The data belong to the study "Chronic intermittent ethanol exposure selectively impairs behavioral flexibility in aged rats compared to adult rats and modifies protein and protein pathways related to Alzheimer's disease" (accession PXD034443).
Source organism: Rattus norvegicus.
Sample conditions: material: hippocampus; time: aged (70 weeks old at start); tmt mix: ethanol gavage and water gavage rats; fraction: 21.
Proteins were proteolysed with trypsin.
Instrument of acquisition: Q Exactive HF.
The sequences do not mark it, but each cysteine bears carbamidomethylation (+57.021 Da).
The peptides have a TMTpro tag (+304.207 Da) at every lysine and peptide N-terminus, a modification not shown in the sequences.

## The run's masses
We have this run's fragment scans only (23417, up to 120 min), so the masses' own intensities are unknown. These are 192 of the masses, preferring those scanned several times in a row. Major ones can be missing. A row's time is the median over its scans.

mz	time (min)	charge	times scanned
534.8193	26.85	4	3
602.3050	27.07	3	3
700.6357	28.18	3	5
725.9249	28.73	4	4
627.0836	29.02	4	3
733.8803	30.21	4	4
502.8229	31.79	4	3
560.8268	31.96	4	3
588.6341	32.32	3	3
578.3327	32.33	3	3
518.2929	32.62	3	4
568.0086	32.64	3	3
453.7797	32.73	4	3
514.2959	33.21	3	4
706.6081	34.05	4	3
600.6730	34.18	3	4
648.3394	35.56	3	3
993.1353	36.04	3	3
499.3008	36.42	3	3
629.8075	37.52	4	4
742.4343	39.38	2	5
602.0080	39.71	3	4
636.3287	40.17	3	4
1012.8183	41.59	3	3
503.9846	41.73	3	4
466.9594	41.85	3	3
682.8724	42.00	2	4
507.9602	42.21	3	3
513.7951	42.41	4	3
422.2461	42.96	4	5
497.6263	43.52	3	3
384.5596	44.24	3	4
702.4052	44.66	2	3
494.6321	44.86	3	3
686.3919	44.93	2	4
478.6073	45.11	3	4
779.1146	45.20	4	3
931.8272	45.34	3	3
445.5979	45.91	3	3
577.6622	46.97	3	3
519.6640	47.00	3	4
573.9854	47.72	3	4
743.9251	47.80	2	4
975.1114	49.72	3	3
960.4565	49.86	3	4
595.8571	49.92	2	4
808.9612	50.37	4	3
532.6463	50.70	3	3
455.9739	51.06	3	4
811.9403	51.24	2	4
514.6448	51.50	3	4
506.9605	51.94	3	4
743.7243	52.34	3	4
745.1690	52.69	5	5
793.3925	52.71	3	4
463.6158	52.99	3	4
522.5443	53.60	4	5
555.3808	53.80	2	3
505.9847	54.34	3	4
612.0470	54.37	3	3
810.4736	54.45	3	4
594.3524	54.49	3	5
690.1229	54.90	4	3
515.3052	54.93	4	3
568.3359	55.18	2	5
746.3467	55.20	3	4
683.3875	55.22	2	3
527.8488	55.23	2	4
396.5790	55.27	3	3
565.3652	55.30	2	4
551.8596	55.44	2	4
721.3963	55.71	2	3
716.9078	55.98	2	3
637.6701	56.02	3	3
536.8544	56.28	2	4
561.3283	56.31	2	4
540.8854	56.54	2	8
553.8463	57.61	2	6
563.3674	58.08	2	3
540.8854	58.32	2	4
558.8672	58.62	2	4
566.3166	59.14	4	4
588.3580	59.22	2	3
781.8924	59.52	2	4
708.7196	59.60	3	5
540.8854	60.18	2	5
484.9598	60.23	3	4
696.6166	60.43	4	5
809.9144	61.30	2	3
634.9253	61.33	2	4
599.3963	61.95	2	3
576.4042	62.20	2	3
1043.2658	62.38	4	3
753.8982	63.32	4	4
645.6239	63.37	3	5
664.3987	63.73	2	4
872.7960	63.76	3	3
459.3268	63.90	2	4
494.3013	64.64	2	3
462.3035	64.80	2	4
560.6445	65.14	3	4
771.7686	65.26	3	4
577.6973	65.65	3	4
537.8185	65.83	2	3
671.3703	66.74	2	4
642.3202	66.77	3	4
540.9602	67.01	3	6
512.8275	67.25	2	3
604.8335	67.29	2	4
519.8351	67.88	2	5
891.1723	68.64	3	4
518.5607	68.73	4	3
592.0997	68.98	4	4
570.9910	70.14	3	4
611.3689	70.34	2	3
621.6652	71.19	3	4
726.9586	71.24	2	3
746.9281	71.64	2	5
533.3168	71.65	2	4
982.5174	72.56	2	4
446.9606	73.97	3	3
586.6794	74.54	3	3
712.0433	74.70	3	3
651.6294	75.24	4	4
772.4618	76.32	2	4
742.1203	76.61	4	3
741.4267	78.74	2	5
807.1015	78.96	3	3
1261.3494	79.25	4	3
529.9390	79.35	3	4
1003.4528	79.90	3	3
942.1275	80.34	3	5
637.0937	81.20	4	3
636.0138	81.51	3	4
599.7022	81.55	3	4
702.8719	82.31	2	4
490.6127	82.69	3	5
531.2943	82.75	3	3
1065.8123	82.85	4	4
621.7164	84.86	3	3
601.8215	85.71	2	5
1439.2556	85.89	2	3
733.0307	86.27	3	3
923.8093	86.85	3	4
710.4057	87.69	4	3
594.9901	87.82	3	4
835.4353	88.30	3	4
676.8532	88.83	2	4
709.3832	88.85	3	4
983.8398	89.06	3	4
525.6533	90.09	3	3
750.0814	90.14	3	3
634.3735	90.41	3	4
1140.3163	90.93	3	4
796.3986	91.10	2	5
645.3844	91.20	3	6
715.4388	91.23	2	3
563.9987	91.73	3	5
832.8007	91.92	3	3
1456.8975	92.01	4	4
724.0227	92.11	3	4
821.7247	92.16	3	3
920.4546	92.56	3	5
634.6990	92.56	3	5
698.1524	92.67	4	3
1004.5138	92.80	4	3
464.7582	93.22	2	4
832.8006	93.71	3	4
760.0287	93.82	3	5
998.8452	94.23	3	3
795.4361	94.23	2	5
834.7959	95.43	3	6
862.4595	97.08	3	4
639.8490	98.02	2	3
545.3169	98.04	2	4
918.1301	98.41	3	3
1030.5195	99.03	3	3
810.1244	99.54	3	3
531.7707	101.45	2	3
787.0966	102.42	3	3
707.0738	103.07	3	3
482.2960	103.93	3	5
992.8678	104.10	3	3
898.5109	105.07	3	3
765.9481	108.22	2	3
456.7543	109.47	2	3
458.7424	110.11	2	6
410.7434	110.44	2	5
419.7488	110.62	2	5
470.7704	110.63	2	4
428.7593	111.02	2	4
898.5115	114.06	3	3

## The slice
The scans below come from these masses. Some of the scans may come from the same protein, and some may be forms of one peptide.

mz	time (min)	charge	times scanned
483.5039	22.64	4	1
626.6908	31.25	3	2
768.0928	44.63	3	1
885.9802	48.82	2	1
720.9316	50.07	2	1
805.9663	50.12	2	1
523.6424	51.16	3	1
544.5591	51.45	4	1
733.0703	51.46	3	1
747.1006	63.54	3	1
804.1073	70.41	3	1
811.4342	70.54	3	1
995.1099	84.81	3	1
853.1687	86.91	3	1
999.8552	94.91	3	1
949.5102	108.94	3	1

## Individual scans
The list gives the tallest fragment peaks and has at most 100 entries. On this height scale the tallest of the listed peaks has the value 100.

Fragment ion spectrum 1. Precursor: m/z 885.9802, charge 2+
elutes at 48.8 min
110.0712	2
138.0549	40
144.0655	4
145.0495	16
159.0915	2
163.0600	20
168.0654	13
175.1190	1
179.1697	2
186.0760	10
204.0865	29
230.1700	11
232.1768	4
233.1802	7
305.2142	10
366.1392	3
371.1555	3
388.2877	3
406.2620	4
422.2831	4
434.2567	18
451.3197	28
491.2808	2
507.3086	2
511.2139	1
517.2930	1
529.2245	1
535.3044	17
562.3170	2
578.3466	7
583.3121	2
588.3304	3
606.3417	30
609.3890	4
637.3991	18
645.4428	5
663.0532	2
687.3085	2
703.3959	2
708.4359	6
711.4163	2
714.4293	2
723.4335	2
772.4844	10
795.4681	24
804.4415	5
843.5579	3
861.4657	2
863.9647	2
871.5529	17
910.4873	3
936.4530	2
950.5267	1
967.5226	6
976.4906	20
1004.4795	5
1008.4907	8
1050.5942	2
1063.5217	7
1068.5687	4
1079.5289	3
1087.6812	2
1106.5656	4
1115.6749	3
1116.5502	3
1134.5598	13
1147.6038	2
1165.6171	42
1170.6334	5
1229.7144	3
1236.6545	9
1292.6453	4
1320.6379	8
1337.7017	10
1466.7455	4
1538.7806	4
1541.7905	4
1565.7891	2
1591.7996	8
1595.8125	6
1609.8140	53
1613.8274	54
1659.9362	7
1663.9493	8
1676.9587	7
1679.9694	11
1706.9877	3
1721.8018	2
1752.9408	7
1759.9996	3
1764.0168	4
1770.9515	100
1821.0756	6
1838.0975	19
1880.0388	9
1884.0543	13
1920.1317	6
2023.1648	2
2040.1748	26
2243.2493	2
Interpretation: ETAPTGN[Deamidated]SAWK
Certainty: 99%
Annotated peaks: 451.3197 y1 | 637.3991 y2 | 708.4359 y3 | 795.4681 y4 | 910.4873 y5 | 967.5226 y6 | 1068.5687 y7 | 1165.6171 y8 | 583.3121 y8++ | 1236.6545 y9 | 1337.7017 y10 | 434.2567 b1 | 535.3044 b2 | 606.3417 b3 | 703.3959 b4 | 804.4415 b5 | 861.4657 b6 | 976.4906 b7 | 1063.5217 b8 | 1134.5598 b9 | 1320.6379 b10 | 1147.6038 y8-H2O | 517.2930 b2-H2O | 588.3304 b3-H2O | 1116.5502 b9-H2O | 406.2620 a1 | 507.3086 a2 | 578.3466 a3 | 1106.5656 a9 | 1292.6453 a10 | 1770.9515 p | 371.1555 internal-PTGN[Deamidated] | 529.2245 internal-PTGN[Deamidated]SA | 159.0915 immonium W | 305.2142 whole tag

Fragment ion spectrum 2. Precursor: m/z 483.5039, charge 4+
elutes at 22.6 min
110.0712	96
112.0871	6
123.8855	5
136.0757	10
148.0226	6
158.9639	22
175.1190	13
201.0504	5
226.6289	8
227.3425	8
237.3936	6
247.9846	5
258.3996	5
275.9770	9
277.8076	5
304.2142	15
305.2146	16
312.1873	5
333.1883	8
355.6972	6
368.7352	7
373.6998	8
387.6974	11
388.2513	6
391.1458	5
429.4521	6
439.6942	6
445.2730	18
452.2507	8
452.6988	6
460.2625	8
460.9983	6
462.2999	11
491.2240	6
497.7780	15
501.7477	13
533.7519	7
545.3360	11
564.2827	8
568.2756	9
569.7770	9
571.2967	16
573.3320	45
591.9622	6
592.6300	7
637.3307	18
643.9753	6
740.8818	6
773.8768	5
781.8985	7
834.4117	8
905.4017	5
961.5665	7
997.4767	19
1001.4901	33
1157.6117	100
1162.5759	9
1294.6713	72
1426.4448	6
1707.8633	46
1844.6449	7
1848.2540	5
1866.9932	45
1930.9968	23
Interpretation: M[Oxidation]GQHYEEEKR
Certainty: 99%
Annotated peaks: 175.1190 y1 | 304.2142 y2++ | 368.7352 y3++ | 497.7780 y5++ | 1157.6117 y6 | 1294.6713 y7 | 452.2507 b1 | 637.3307 b3 | 387.6974 b4++ | 533.7519 b6++ | 445.2730 b2-CH4SO | 573.3320 b3-CH4SO | 1930.9968 p | 110.0712 immonium H | 112.0871 immonium R-NH3 | 136.0757 immonium Y | 305.2146 whole tag

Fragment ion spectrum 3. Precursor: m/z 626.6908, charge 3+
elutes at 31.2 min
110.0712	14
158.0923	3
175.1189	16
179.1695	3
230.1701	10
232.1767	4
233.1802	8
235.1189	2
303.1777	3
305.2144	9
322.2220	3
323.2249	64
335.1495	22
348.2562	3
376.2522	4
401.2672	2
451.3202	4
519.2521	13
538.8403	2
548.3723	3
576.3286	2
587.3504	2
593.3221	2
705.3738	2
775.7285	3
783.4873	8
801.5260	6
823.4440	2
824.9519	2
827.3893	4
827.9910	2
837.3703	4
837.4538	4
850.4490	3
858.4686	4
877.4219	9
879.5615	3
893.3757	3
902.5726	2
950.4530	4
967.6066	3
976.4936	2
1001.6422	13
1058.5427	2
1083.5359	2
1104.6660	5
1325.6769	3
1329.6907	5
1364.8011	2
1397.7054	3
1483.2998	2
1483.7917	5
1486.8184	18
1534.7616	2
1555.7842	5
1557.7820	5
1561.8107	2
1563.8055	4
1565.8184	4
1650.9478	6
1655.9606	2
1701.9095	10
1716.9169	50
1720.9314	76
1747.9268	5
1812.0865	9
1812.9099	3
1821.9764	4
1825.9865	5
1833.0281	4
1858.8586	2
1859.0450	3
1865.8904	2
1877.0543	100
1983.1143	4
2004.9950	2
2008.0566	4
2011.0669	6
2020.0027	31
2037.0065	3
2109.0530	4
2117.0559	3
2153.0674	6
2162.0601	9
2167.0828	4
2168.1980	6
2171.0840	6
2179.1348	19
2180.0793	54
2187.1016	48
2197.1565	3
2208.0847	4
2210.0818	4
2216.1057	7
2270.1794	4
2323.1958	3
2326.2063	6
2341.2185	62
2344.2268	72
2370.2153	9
Interpretation: SPSEGDVTPPKR
Certainty: 90%
Annotated peaks: 175.1189 y1 | 801.5260 y4 | 401.2672 y4++ | 902.5726 y5 | 1001.6422 y6 | 587.3504 y8++ | 1486.8184 y11 | 576.3286 b3 | 705.3738 b4 | 877.4219 b6 | 976.4936 b7 | 158.0923 y1-NH3 | 305.2144 whole tag

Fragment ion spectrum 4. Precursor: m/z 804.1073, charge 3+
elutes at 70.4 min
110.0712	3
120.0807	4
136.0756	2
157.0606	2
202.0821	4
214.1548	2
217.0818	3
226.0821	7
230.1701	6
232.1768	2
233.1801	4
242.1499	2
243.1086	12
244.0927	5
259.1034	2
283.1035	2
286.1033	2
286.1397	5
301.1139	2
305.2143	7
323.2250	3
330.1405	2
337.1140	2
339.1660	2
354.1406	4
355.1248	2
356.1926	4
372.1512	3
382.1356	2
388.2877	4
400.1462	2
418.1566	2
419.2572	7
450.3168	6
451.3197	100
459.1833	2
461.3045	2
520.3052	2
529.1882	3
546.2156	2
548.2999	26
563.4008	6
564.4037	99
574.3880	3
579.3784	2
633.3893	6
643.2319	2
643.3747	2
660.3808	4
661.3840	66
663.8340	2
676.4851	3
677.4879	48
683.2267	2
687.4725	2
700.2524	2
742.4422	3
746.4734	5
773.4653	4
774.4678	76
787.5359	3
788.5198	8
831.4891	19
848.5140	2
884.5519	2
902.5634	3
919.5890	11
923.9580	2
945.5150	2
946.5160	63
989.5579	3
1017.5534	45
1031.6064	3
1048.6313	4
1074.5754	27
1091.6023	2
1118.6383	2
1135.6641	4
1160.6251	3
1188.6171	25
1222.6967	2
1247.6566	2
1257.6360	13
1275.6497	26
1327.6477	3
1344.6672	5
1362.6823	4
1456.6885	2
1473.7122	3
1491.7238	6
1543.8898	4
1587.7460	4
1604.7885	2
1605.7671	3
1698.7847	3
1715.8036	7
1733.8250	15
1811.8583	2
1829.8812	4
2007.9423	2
Interpretation: NELLGDAGNSSENQLIK
Certainty: 99%
Annotated peaks: 451.3197 y1 | 564.4037 y2 | 677.4879 y3 | 919.5890 y5 | 1048.6313 y6 | 1135.6641 y7 | 1222.6967 y8 | 419.2572 b1 | 548.2999 b2 | 661.3840 b3 | 774.4678 b4 | 831.4891 b5 | 946.5160 b6 | 1017.5534 b7 | 1074.5754 b8 | 1188.6171 b9 | 1275.6497 b10 | 1362.6823 b11 | 1491.7238 b12 | 1605.7671 b13 | 1733.8250 b14 | 787.5359 y4-H2O | 788.5198 y4-NH3 | 902.5634 y5-NH3 | 1031.6064 y6-NH3 | 1118.6383 y7-NH3 | 643.3747 b3-H2O | 1257.6360 b10-H2O | 1344.6672 b11-H2O | 1473.7122 b12-H2O | 1587.7460 b13-H2O | 1715.8036 b14-H2O | 1829.8812 b15-NH3 | 520.3052 a2 | 633.3893 a3 | 746.4734 a4 | 989.5579 a7 | 1160.6251 a9 | 1247.6566 a10 | 202.0821 internal-NS | 214.1548 internal-QL-CO | 217.0818 internal-SE | 226.0821 internal-EN-H2O | 242.1499 internal-QL | 243.1086 internal-NQ | 244.0927 internal-EN | 259.1034 internal-GNS | 286.1397 internal-LGD | 301.1139 internal-GDAG | 330.1405 internal-AGNS | 354.1406 internal-ENQ-H2O | 356.1926 internal-NQL | 372.1512 internal-ENQ | 418.1566 internal-NSSE | 459.1833 internal-SENQ | 305.2143 whole tag

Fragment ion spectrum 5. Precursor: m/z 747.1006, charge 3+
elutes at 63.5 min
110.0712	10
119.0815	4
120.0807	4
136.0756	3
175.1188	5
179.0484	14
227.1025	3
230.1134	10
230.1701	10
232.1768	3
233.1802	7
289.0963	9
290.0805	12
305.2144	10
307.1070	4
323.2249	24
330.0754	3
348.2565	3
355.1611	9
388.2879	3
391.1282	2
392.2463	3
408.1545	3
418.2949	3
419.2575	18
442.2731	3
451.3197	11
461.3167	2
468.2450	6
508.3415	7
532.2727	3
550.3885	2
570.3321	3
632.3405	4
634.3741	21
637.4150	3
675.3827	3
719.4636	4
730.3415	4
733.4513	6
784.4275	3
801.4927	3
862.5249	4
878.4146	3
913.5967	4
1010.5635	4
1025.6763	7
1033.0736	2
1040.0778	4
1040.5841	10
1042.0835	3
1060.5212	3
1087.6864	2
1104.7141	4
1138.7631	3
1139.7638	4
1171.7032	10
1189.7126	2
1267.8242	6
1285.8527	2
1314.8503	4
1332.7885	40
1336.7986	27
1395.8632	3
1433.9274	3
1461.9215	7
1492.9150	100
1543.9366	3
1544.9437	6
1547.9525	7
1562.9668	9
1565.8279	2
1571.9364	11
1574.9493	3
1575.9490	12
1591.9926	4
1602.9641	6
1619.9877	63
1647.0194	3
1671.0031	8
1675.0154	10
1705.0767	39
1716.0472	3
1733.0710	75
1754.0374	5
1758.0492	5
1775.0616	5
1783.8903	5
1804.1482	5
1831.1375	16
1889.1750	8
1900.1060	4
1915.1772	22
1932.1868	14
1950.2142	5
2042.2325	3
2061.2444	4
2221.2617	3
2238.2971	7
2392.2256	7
Interpretation: RPNKPLFTGLVTQC
Certainty: 99%
Annotated peaks: 179.0484 y1 | 307.1070 y2 | 408.1545 y3 | 461.3167 b1 | 1104.7141 b4 | 1314.8503 b6 | 1461.9215 b7 | 1562.9668 b8 | 1619.9877 b9 | 1733.0710 b10 | 2061.2444 b13 | 289.0963 y2-H2O | 290.0805 y2-NH3 | 391.1282 y3-NH3 | 1087.6864 b4-NH3 | 1544.9437 b8-H2O | 1602.9641 b9-NH3 | 801.4927 b9-H2O++ | 1716.0472 b10-NH3 | 1915.1772 b12-H2O | 1433.9274 a7 | 1591.9926 a9 | 1705.0767 a10 | 120.0807 immonium F | 305.2144 whole tag

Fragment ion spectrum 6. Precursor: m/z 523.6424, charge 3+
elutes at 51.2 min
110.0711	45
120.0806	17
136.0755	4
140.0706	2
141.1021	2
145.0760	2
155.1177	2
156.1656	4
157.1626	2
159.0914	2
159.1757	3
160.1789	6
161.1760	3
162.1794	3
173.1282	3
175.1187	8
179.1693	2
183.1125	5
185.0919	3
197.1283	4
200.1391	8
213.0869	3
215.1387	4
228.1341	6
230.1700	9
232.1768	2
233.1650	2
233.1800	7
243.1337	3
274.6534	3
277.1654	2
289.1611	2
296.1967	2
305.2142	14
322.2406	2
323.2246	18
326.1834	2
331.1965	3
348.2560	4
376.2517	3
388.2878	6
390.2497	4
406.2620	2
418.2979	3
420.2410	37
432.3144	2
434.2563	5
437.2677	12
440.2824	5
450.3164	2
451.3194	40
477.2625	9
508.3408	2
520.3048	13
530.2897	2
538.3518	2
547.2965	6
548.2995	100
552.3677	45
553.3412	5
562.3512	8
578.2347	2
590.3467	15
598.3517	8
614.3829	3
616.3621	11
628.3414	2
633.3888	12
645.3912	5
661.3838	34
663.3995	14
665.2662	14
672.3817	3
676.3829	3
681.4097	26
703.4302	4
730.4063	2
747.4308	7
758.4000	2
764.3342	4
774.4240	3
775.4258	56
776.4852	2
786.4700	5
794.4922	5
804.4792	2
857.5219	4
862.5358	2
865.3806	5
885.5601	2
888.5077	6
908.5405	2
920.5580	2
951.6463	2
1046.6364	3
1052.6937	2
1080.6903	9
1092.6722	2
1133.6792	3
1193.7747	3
Interpretation: DQINIETK
Certainty: 99%
Annotated peaks: 451.3194 y1 | 552.3677 y2 | 681.4097 y3 | 794.4922 y4 | 908.5405 y5 | 420.2410 b1 | 548.2995 b2 | 661.3838 b3 | 775.4258 b4 | 888.5077 b5 | 663.3995 y3-H2O | 776.4852 y4-H2O | 530.2897 b2-H2O | 758.4000 b4-NH3 | 520.3048 a2 | 633.3888 a3 | 747.4308 a4 | 200.1391 internal-IN-CO | 215.1387 internal-IE-CO | 228.1341 internal-IN | 243.1337 internal-IE | 305.2142 whole tag

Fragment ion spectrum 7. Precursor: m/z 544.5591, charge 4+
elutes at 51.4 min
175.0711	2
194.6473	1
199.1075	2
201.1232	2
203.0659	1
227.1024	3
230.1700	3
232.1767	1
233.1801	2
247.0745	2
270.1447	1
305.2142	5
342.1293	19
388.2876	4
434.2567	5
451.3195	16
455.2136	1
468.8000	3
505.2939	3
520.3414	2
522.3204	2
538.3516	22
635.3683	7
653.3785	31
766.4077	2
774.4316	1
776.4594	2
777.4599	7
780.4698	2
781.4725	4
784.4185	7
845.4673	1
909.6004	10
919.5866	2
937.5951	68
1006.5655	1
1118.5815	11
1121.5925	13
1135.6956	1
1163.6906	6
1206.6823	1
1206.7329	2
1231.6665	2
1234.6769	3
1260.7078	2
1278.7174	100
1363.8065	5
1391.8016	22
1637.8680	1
Interpretation: EAKPEDLMDSK
Certainty: 85%
Competing matches: EAKPDELMDSK (10%)
Different peptides fit this precursor.
Annotated peaks for the first candidate: 451.3195 y1 | 538.3516 y2 | 653.3785 y3 | 784.4185 y4 | 434.2567 b1 | 505.2939 b2 | 937.5951 b3 | 1163.6906 b5 | 1278.7174 b6 | 1391.8016 b7 | 1637.8680 b9 | 520.3414 y2-H2O | 635.3683 y3-H2O | 766.4077 y4-H2O | 919.5866 b3-H2O | 1260.7078 b6-H2O | 909.6004 a3 | 1135.6956 a5 | 1363.8065 a7 | 175.0711 internal-DS-CO | 199.1075 internal-PE-CO | 203.0659 internal-DS | 227.1024 internal-PE | 247.0745 internal-MD | 342.1293 internal-PED | 455.2136 internal-PEDL | 774.4316 internal-KPED | 305.2142 whole tag

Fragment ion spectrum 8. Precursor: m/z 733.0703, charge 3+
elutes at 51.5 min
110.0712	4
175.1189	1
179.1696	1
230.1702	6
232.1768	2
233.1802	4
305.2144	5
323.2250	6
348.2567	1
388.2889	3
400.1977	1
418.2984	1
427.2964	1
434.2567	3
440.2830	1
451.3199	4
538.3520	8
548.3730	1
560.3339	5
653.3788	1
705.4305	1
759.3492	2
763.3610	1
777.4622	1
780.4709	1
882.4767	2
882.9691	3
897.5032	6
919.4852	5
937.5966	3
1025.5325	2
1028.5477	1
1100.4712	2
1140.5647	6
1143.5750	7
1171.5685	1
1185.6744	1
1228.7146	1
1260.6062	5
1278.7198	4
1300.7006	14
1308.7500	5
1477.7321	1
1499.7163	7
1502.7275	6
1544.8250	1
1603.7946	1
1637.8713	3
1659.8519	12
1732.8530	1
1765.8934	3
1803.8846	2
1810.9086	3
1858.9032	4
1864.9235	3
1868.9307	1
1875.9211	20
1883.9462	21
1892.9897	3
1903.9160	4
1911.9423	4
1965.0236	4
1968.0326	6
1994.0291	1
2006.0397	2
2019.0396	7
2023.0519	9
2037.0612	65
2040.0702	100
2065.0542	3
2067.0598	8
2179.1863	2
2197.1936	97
Interpretation: EAKPEDLMDSK with a sodium ion in place of a proton (+21.982 Da); the site is not settled
Certainty: 40%
Annotated peaks: 451.3199 y1 | 538.3520 y2 | 653.3788 y3 | 897.5032 y5 | 1260.6062 y8 | 882.4767 y10++ | 434.2567 b1 | 937.5966 b3 | 1185.6744 b5 | 1300.7006 b6 | 1544.8250 b8 | 1659.8519 b9 | 2197.1936 p | 305.2144 whole tag

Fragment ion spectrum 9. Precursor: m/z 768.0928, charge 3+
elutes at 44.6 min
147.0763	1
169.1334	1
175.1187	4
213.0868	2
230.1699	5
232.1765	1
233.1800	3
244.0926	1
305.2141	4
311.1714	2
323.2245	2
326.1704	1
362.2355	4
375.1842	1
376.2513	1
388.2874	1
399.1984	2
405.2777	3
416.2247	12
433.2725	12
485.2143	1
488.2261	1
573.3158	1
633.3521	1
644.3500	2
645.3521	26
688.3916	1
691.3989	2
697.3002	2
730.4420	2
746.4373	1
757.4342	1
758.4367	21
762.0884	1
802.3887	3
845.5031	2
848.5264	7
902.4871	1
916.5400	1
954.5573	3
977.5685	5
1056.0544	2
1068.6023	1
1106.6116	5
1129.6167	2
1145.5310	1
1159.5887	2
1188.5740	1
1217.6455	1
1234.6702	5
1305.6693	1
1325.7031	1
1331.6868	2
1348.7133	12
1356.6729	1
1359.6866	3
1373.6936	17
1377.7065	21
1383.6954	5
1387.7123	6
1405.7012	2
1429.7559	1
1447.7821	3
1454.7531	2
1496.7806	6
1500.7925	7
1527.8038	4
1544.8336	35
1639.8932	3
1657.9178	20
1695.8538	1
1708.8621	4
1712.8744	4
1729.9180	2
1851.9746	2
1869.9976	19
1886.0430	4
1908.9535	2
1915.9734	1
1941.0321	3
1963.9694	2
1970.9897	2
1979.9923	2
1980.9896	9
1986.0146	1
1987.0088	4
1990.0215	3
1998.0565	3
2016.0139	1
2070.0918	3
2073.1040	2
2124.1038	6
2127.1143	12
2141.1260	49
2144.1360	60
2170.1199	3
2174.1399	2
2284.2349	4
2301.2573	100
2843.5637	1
Interpretation: GAPDLPVNQEEKPGSR
Certainty: 99%
Annotated peaks: 175.1187 y1 | 416.2247 y4 | 848.5264 y5 | 977.5685 y6 | 1106.6116 y7 | 1234.6702 y8 | 1348.7133 y9 | 1447.7821 y10 | 1544.8336 y11 | 1657.9178 y12 | 1869.9976 y14 | 1941.0321 y15 | 362.2355 b1 | 433.2725 b2 | 645.3521 b4 | 758.4367 b5 | 954.5573 b7 | 1068.6023 b8 | 1325.7031 b10 | 1454.7531 b11 | 399.1984 y4-NH3 | 1217.6455 y8-NH3 | 1331.6868 y9-NH3 | 1527.8038 y11-NH3 | 1639.8932 y12-H2O | 1851.9746 y14-H2O | 405.2777 a2 | 730.4420 a5 | 762.0884 p-H2O+++ | 311.1714 internal-PVN | 326.1704 internal-PDL | 691.3989 internal-EEK | 305.2141 whole tag

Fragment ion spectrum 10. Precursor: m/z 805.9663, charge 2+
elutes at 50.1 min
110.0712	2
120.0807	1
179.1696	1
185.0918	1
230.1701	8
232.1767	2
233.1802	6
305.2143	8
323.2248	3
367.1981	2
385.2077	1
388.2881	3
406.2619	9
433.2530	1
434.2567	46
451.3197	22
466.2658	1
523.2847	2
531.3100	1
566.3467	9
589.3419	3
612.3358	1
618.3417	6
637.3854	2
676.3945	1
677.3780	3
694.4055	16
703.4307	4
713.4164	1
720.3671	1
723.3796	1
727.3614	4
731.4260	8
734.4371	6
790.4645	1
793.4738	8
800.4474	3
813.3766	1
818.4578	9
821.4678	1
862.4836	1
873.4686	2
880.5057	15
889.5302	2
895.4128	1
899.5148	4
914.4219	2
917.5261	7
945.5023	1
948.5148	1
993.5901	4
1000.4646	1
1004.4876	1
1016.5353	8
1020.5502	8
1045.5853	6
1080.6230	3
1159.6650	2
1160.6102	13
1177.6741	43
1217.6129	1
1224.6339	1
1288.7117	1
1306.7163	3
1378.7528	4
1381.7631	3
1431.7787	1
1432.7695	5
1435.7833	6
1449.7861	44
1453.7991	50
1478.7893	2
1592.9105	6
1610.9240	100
Interpretation: EPSLSVQDK
Certainty: 99%
Annotated peaks: 451.3197 y1 | 566.3467 y2 | 694.4055 y3 | 793.4738 y4 | 880.5057 y5 | 993.5901 y6 | 1080.6230 y7 | 1177.6741 y8 | 589.3419 y8++ | 434.2567 b1 | 531.3100 b2 | 618.3417 b3 | 731.4260 b4 | 818.4578 b5 | 917.5261 b6 | 1045.5853 b7 | 1160.6102 b8 | 676.3945 y3-H2O | 677.3780 y3-NH3 | 1159.6650 y8-H2O | 713.4164 b4-H2O | 800.4474 b5-H2O | 899.5148 b6-H2O | 406.2619 a1 | 703.4307 a4 | 790.4645 a5 | 889.5302 a6 | 1610.9240 p | 185.0918 internal-PS | 385.2077 internal-PSLS | 612.3358 internal-PSLSVQ | 305.2143 whole tag

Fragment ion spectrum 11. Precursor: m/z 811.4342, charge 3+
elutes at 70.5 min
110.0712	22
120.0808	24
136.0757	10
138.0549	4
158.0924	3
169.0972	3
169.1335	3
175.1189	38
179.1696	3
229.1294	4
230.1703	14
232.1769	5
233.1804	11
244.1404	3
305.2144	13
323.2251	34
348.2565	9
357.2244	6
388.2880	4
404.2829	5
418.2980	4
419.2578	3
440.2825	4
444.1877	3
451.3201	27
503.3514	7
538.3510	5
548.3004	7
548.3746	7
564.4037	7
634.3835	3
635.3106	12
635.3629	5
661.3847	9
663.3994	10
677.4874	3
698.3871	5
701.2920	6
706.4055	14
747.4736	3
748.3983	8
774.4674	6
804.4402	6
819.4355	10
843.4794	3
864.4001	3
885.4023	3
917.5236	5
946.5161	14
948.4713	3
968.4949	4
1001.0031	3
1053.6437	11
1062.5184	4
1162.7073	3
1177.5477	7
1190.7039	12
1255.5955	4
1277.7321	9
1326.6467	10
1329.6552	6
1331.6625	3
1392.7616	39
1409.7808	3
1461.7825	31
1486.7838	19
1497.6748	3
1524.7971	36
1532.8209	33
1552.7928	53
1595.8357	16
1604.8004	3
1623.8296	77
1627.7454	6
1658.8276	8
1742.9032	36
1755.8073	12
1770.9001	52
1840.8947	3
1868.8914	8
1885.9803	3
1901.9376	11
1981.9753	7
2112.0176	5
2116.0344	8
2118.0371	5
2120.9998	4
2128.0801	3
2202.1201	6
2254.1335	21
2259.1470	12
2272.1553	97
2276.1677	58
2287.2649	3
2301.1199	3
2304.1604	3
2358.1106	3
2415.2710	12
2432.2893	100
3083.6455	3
Interpretation: NELLGDAGNSSENQLIK with a sodium ion in place of a proton (+21.982 Da); the site is not settled
Certainty: 40%
Annotated peaks: 451.3201 y1 | 564.4037 y2 | 677.4874 y3 | 1486.7838 y11 | 1658.8276 y13 | 419.2578 b1 | 548.3004 b2 | 661.3847 b3 | 774.4674 b4 | 946.5161 b6 | 1627.7454 b13 | 1755.8073 b14 | 1868.8914 b15 | 1981.9753 b16 | 1840.8947 a15 | 2432.2893 p | 305.2144 whole tag

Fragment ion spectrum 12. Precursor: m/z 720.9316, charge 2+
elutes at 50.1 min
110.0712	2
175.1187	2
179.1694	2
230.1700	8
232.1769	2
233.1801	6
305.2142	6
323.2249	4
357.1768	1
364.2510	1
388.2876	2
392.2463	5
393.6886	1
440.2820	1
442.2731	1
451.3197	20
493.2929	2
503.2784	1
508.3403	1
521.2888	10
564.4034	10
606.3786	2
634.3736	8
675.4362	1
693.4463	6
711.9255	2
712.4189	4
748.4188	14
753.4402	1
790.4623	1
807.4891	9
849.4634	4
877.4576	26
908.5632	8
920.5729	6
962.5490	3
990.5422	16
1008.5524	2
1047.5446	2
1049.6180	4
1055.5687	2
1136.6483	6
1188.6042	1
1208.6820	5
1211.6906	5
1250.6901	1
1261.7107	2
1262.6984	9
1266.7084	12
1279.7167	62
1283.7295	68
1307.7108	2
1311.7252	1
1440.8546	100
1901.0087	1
Interpretation: SELNEIK
Certainty: 99%
Annotated peaks: 451.3197 y1 | 564.4034 y2 | 693.4463 y3 | 807.4891 y4 | 920.5729 y5 | 1049.6180 y6 | 392.2463 b1 | 521.2888 b2 | 634.3736 b3 | 748.4188 b4 | 877.4576 b5 | 990.5422 b6 | 675.4362 y3-H2O | 790.4623 y4-NH3 | 503.2784 b2-H2O | 364.2510 a1 | 493.2929 a2 | 606.3786 a3 | 849.4634 a5 | 962.5490 a6 | 711.9255 p-H2O++ | 712.4189 p-NH3++ | 1440.8546 p | 357.1768 internal-ELN | 305.2142 whole tag

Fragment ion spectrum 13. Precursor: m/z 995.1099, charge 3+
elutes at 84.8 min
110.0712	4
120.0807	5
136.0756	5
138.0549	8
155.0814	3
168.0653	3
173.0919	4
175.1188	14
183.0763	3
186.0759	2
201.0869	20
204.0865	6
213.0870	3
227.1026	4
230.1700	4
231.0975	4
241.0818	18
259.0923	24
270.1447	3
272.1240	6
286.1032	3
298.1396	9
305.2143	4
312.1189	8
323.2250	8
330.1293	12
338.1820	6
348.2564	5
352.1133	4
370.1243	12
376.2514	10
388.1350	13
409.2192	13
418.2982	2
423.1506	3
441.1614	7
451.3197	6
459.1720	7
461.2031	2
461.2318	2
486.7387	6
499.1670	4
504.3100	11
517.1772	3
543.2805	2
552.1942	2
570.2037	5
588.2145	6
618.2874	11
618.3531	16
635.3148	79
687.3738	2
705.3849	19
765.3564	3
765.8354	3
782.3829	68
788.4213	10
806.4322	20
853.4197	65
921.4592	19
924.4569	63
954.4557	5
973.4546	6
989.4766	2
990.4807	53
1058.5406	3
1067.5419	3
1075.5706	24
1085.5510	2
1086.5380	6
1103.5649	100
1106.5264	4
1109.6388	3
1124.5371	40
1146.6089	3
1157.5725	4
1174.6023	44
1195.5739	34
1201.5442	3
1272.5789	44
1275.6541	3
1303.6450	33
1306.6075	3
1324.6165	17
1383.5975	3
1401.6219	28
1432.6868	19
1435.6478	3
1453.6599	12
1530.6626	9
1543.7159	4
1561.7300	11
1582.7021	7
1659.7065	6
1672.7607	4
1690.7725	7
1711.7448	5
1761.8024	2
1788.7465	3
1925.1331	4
Interpretation: AQNSTDS[Phospho]LAEEEEAEAAAFPEAYR
Certainty: 99%
Annotated peaks: 175.1188 y1 | 338.1820 y2 | 409.2192 y3 | 635.3148 y5 | 782.3829 y6 | 853.4197 y7 | 924.4569 y8 | 1124.5371 y10 | 1195.5739 y11 | 1324.6165 y12 | 1453.6599 y13 | 1582.7021 y14 | 1711.7448 y15 | 376.2514 b1 | 504.3100 b2 | 618.3531 b3 | 705.3849 b4 | 806.4322 b5 | 921.4592 b6 | 1201.5442 b8 | 1272.5789 b9 | 1401.6219 b10 | 1530.6626 b11 | 1659.7065 b12 | 1788.7465 b13 | 618.2874 y5-NH3 | 765.3564 y6-NH3 | 1106.5264 y10-H2O | 1306.6075 y12-H2O | 1435.6478 y13-H2O | 687.3738 b4-H2O | 788.4213 b5-H2O | 990.4807 b7-H3PO4 | 1103.5649 b8-H3PO4 | 1174.6023 b9-H3PO4 | 1303.6450 b10-H3PO4 | 1432.6868 b11-H3PO4 | 1561.7300 b12-H3PO4 | 1690.7725 b13-H3PO4 | 1761.8024 b14-H3PO4 | 348.2564 a1 | 173.0919 internal-AE-CO | 183.0763 internal-AE-H2O | 201.0869 internal-AE | 227.1026 internal-PE | 231.0975 internal-EE-CO | 241.0818 internal-EE-H2O | 259.0923 internal-EE | 272.1240 internal-AEA | 298.1396 internal-PEA | 312.1189 internal-AEE-H2O | 330.1293 internal-AEE | 370.1243 internal-EEE-H2O | 388.1350 internal-EEE | 459.1720 internal-AEEE | 461.2031 internal-PEAY | 517.1772 internal-EEEE | 120.0807 immonium F | 136.0756 immonium Y | 305.2143 whole tag

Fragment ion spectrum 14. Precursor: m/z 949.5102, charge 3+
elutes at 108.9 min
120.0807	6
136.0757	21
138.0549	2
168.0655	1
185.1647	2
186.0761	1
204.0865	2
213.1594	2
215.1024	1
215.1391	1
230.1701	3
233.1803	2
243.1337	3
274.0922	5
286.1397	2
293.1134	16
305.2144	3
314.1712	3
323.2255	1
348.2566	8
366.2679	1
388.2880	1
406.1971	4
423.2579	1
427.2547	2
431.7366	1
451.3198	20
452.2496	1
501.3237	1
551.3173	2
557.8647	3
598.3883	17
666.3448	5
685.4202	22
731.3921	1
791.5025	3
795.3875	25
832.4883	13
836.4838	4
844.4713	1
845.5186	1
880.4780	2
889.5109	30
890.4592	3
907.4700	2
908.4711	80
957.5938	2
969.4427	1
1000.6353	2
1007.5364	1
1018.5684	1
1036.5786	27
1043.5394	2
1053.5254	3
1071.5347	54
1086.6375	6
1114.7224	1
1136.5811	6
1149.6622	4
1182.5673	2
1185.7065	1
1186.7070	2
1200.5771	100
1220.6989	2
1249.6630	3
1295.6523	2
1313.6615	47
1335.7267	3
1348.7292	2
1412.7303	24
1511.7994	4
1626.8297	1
Interpretation: M[Oxidation]VDELYELVVDAIFGFSFK
Certainty: 99%
Annotated peaks: 451.3198 y1 | 598.3883 y2 | 685.4202 y3 | 832.4883 y4 | 889.5109 y5 | 1036.5786 y6 | 1149.6622 y7 | 1220.6989 y8 | 1335.7267 y9 | 452.2496 b1 | 551.3173 b2 | 666.3448 b3 | 795.3875 b4 | 908.4711 b5 | 1071.5347 b6 | 1200.5771 b7 | 1313.6615 b8 | 1412.7303 b9 | 1511.7994 b10 | 1626.8297 b11 | 1018.5684 y6-H2O | 731.3921 b4-CH4SO | 844.4713 b5-CH4SO | 890.4592 b5-H2O | 1007.5364 b6-CH4SO | 1053.5254 b6-H2O | 1136.5811 b7-CH4SO | 1182.5673 b7-H2O | 1249.6630 b8-CH4SO | 1295.6523 b8-H2O | 1348.7292 b9-CH4SO | 880.4780 a5 | 1043.5394 a6 | 185.1647 internal-LV-CO | 213.1594 internal-LV | 215.1024 internal-VD | 215.1391 internal-EL-CO | 243.1337 internal-EL | 286.1397 internal-VDA | 293.1134 internal-YE | 314.1712 internal-VVD | 406.1971 internal-ELY | 427.2547 internal-LVVD | 120.0807 immonium F | 136.0757 immonium Y | 305.2144 whole tag

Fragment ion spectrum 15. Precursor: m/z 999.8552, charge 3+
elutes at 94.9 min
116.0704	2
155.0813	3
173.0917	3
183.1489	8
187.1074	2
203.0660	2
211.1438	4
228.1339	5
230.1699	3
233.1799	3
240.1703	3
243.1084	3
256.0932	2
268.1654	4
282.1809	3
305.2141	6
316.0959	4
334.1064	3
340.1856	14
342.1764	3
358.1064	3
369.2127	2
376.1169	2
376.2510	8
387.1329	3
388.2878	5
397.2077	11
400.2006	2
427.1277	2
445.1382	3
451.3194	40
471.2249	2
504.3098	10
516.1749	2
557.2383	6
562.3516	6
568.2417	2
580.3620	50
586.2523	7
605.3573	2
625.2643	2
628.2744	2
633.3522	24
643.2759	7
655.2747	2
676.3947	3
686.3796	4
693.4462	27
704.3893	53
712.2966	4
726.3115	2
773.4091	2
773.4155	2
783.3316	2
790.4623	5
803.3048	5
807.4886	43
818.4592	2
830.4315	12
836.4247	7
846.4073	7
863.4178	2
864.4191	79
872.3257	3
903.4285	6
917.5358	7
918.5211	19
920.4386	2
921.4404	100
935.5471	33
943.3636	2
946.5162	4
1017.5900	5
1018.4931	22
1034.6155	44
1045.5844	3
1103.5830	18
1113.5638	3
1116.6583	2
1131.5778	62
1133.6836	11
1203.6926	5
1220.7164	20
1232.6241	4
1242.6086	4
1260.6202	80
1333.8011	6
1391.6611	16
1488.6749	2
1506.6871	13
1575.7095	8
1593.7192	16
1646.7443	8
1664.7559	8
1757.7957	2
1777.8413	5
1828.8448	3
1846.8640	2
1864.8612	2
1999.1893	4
Interpretation: AQEACGPLEMDSALSVVQNLEK
Certainty: 99%
Annotated peaks: 451.3194 y1 | 580.3620 y2 | 693.4462 y3 | 807.4886 y4 | 935.5471 y5 | 1034.6155 y6 | 1133.6836 y7 | 1220.7164 y8 | 1333.8011 y9 | 376.2510 b1 | 504.3098 b2 | 633.3522 b3 | 704.3893 b4 | 864.4191 b5 | 921.4404 b6 | 1018.4931 b7 | 1131.5778 b8 | 1260.6202 b9 | 1391.6611 b10 | 1506.6871 b11 | 1593.7192 b12 | 1664.7559 b13 | 1777.8413 b14 | 1864.8612 b15 | 562.3516 y2-H2O | 790.4623 y4-NH3 | 917.5358 y5-H2O | 918.5211 y5-NH3 | 1017.5900 y6-NH3 | 1116.6583 y7-NH3 | 1203.6926 y8-NH3 | 686.3796 b4-H2O | 846.4073 b5-H2O | 903.4285 b6-H2O | 1113.5638 b8-H2O | 1242.6086 b9-H2O | 1488.6749 b11-H2O | 1575.7095 b12-H2O | 1646.7443 b13-H2O | 1846.8640 b15-H2O | 605.3573 a3 | 676.3947 a4 | 836.4247 a5 | 1103.5830 a8 | 1232.6241 a9 | 155.0813 internal-GP | 183.1489 internal-PL-CO | 187.1074 internal-SV | 203.0660 internal-DS | 211.1438 internal-PL | 228.1339 internal-VQ | 243.1084 internal-QN | 268.1654 internal-GPL | 316.0959 internal-MDS-H2O | 334.1064 internal-MDS | 340.1856 internal-PLE | 342.1764 internal-VQN | 358.1064 internal-EMD-H2O | 376.1169 internal-EMD | 397.2077 internal-GPLE | 471.2249 internal-PLEM | 586.2523 internal-PLEMD | 305.2141 whole tag

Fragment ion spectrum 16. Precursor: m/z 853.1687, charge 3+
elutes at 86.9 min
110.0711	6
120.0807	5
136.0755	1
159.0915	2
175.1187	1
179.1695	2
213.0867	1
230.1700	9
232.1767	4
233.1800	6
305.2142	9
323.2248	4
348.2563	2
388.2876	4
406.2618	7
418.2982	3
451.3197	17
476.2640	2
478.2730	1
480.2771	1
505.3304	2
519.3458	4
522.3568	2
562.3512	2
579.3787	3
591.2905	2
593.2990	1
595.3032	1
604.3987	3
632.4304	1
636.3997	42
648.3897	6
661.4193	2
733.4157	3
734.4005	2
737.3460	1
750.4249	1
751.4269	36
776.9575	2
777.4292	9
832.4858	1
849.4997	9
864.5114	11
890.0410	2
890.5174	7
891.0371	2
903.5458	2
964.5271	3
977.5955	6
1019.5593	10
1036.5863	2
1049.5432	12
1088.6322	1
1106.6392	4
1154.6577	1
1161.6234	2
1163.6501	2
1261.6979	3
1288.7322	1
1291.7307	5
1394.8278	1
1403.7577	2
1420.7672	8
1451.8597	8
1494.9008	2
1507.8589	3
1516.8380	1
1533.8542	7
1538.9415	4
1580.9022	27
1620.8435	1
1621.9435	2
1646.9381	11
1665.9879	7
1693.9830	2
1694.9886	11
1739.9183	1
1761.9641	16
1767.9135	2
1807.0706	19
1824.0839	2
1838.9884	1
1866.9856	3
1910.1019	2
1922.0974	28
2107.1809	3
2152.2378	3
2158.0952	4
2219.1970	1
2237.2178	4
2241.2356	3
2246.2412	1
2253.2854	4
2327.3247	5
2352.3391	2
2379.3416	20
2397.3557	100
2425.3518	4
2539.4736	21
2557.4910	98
Interpretation: TIEELEKELLN[Deamidated]GQK
Certainty: 99%
Annotated peaks: 451.3197 y1 | 579.3787 y2 | 636.3997 y3 | 751.4269 y4 | 864.5114 y5 | 977.5955 y6 | 1106.6392 y7 | 1538.9415 y8 | 891.0371 y10++ | 1910.1019 y11 | 2152.2378 y13 | 406.2618 b1 | 519.3458 b2 | 648.3897 b3 | 777.4292 b4 | 890.5174 b5 | 1019.5593 b6 | 1451.8597 b7 | 1580.9022 b8 | 1693.9830 b9 | 1807.0706 b10 | 1922.0974 b11 | 2107.1809 b13 | 562.3512 y2-NH3 | 733.4157 y4-H2O | 734.4005 y4-NH3 | 1088.6322 y7-H2O | 1665.9879 a9 | 2557.4910 p | 305.2142 whole tag

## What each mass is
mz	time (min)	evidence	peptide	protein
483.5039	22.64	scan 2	M[Oxidation]GQHYEEEKR	Begain
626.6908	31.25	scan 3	SPSEGDVTPPKR	Cracdl
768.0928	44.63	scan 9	GAPDLPVNQEEKPGSR	Cracdl
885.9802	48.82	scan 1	ETAPTGN[Deamidated]SAWK	Cracdl
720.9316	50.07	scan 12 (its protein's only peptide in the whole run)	SELNEIK	Ppig (rests on one peptide)
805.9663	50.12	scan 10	EPSLSVQDK	Cracdl
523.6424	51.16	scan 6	DQINIETK	Upf2
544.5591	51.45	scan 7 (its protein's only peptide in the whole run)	EAKPEDLMDSK	Vapb (rests on one peptide)
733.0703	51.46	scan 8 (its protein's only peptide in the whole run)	EAKPEDLMDSK with a sodium ion in place of a proton (+21.982 Da) (unlocalised) (only a guess)	Vapb, if the peptide is right (rests on one peptide)
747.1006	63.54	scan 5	RPNKPLFTGLVTQC	Naxe
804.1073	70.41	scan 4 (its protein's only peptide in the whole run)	NELLGDAGNSSENQLIK	Vti1a (rests on one peptide)
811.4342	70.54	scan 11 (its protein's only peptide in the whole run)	NELLGDAGNSSENQLIK with a sodium ion in place of a proton (+21.982 Da) (unlocalised) (only a guess)	Vti1a, if the peptide is right (rests on one peptide)
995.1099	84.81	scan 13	AQNSTDS[Phospho]LAEEEEAEAAAFPEAYR	Begain
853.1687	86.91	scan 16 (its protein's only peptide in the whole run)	TIEELEKELLN[Deamidated]GQK	Gpd1l (rests on one peptide)
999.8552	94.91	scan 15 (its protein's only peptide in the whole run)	AQEACGPLEMDSALSVVQNLEK	Tln1 (rests on one peptide)
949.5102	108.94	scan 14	M[Oxidation]VDELYELVVDAIFGFSFK	Naxe

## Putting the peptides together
- Scans 1, 3, 9 and 10: 4 peptides of CRACD like (Cracdl, A0A8I6AQQ3). These scans cover residues 72-82, 576-587, 722-730 and 1033-1048 of its 1160 residues.
- Scans 2 and 13: 2 peptides of Brain-enriched guanylate kinase-associated protein (Begain, O88881). These scans cover residues 100-109 and 278-301 of its 611 residues.
- Scans 5 and 14: 2 peptides of NAD(P)H-hydrate epimerase (Naxe, B0BNM1). These scans cover residues 139-152 and 169-187 of its 282 residues.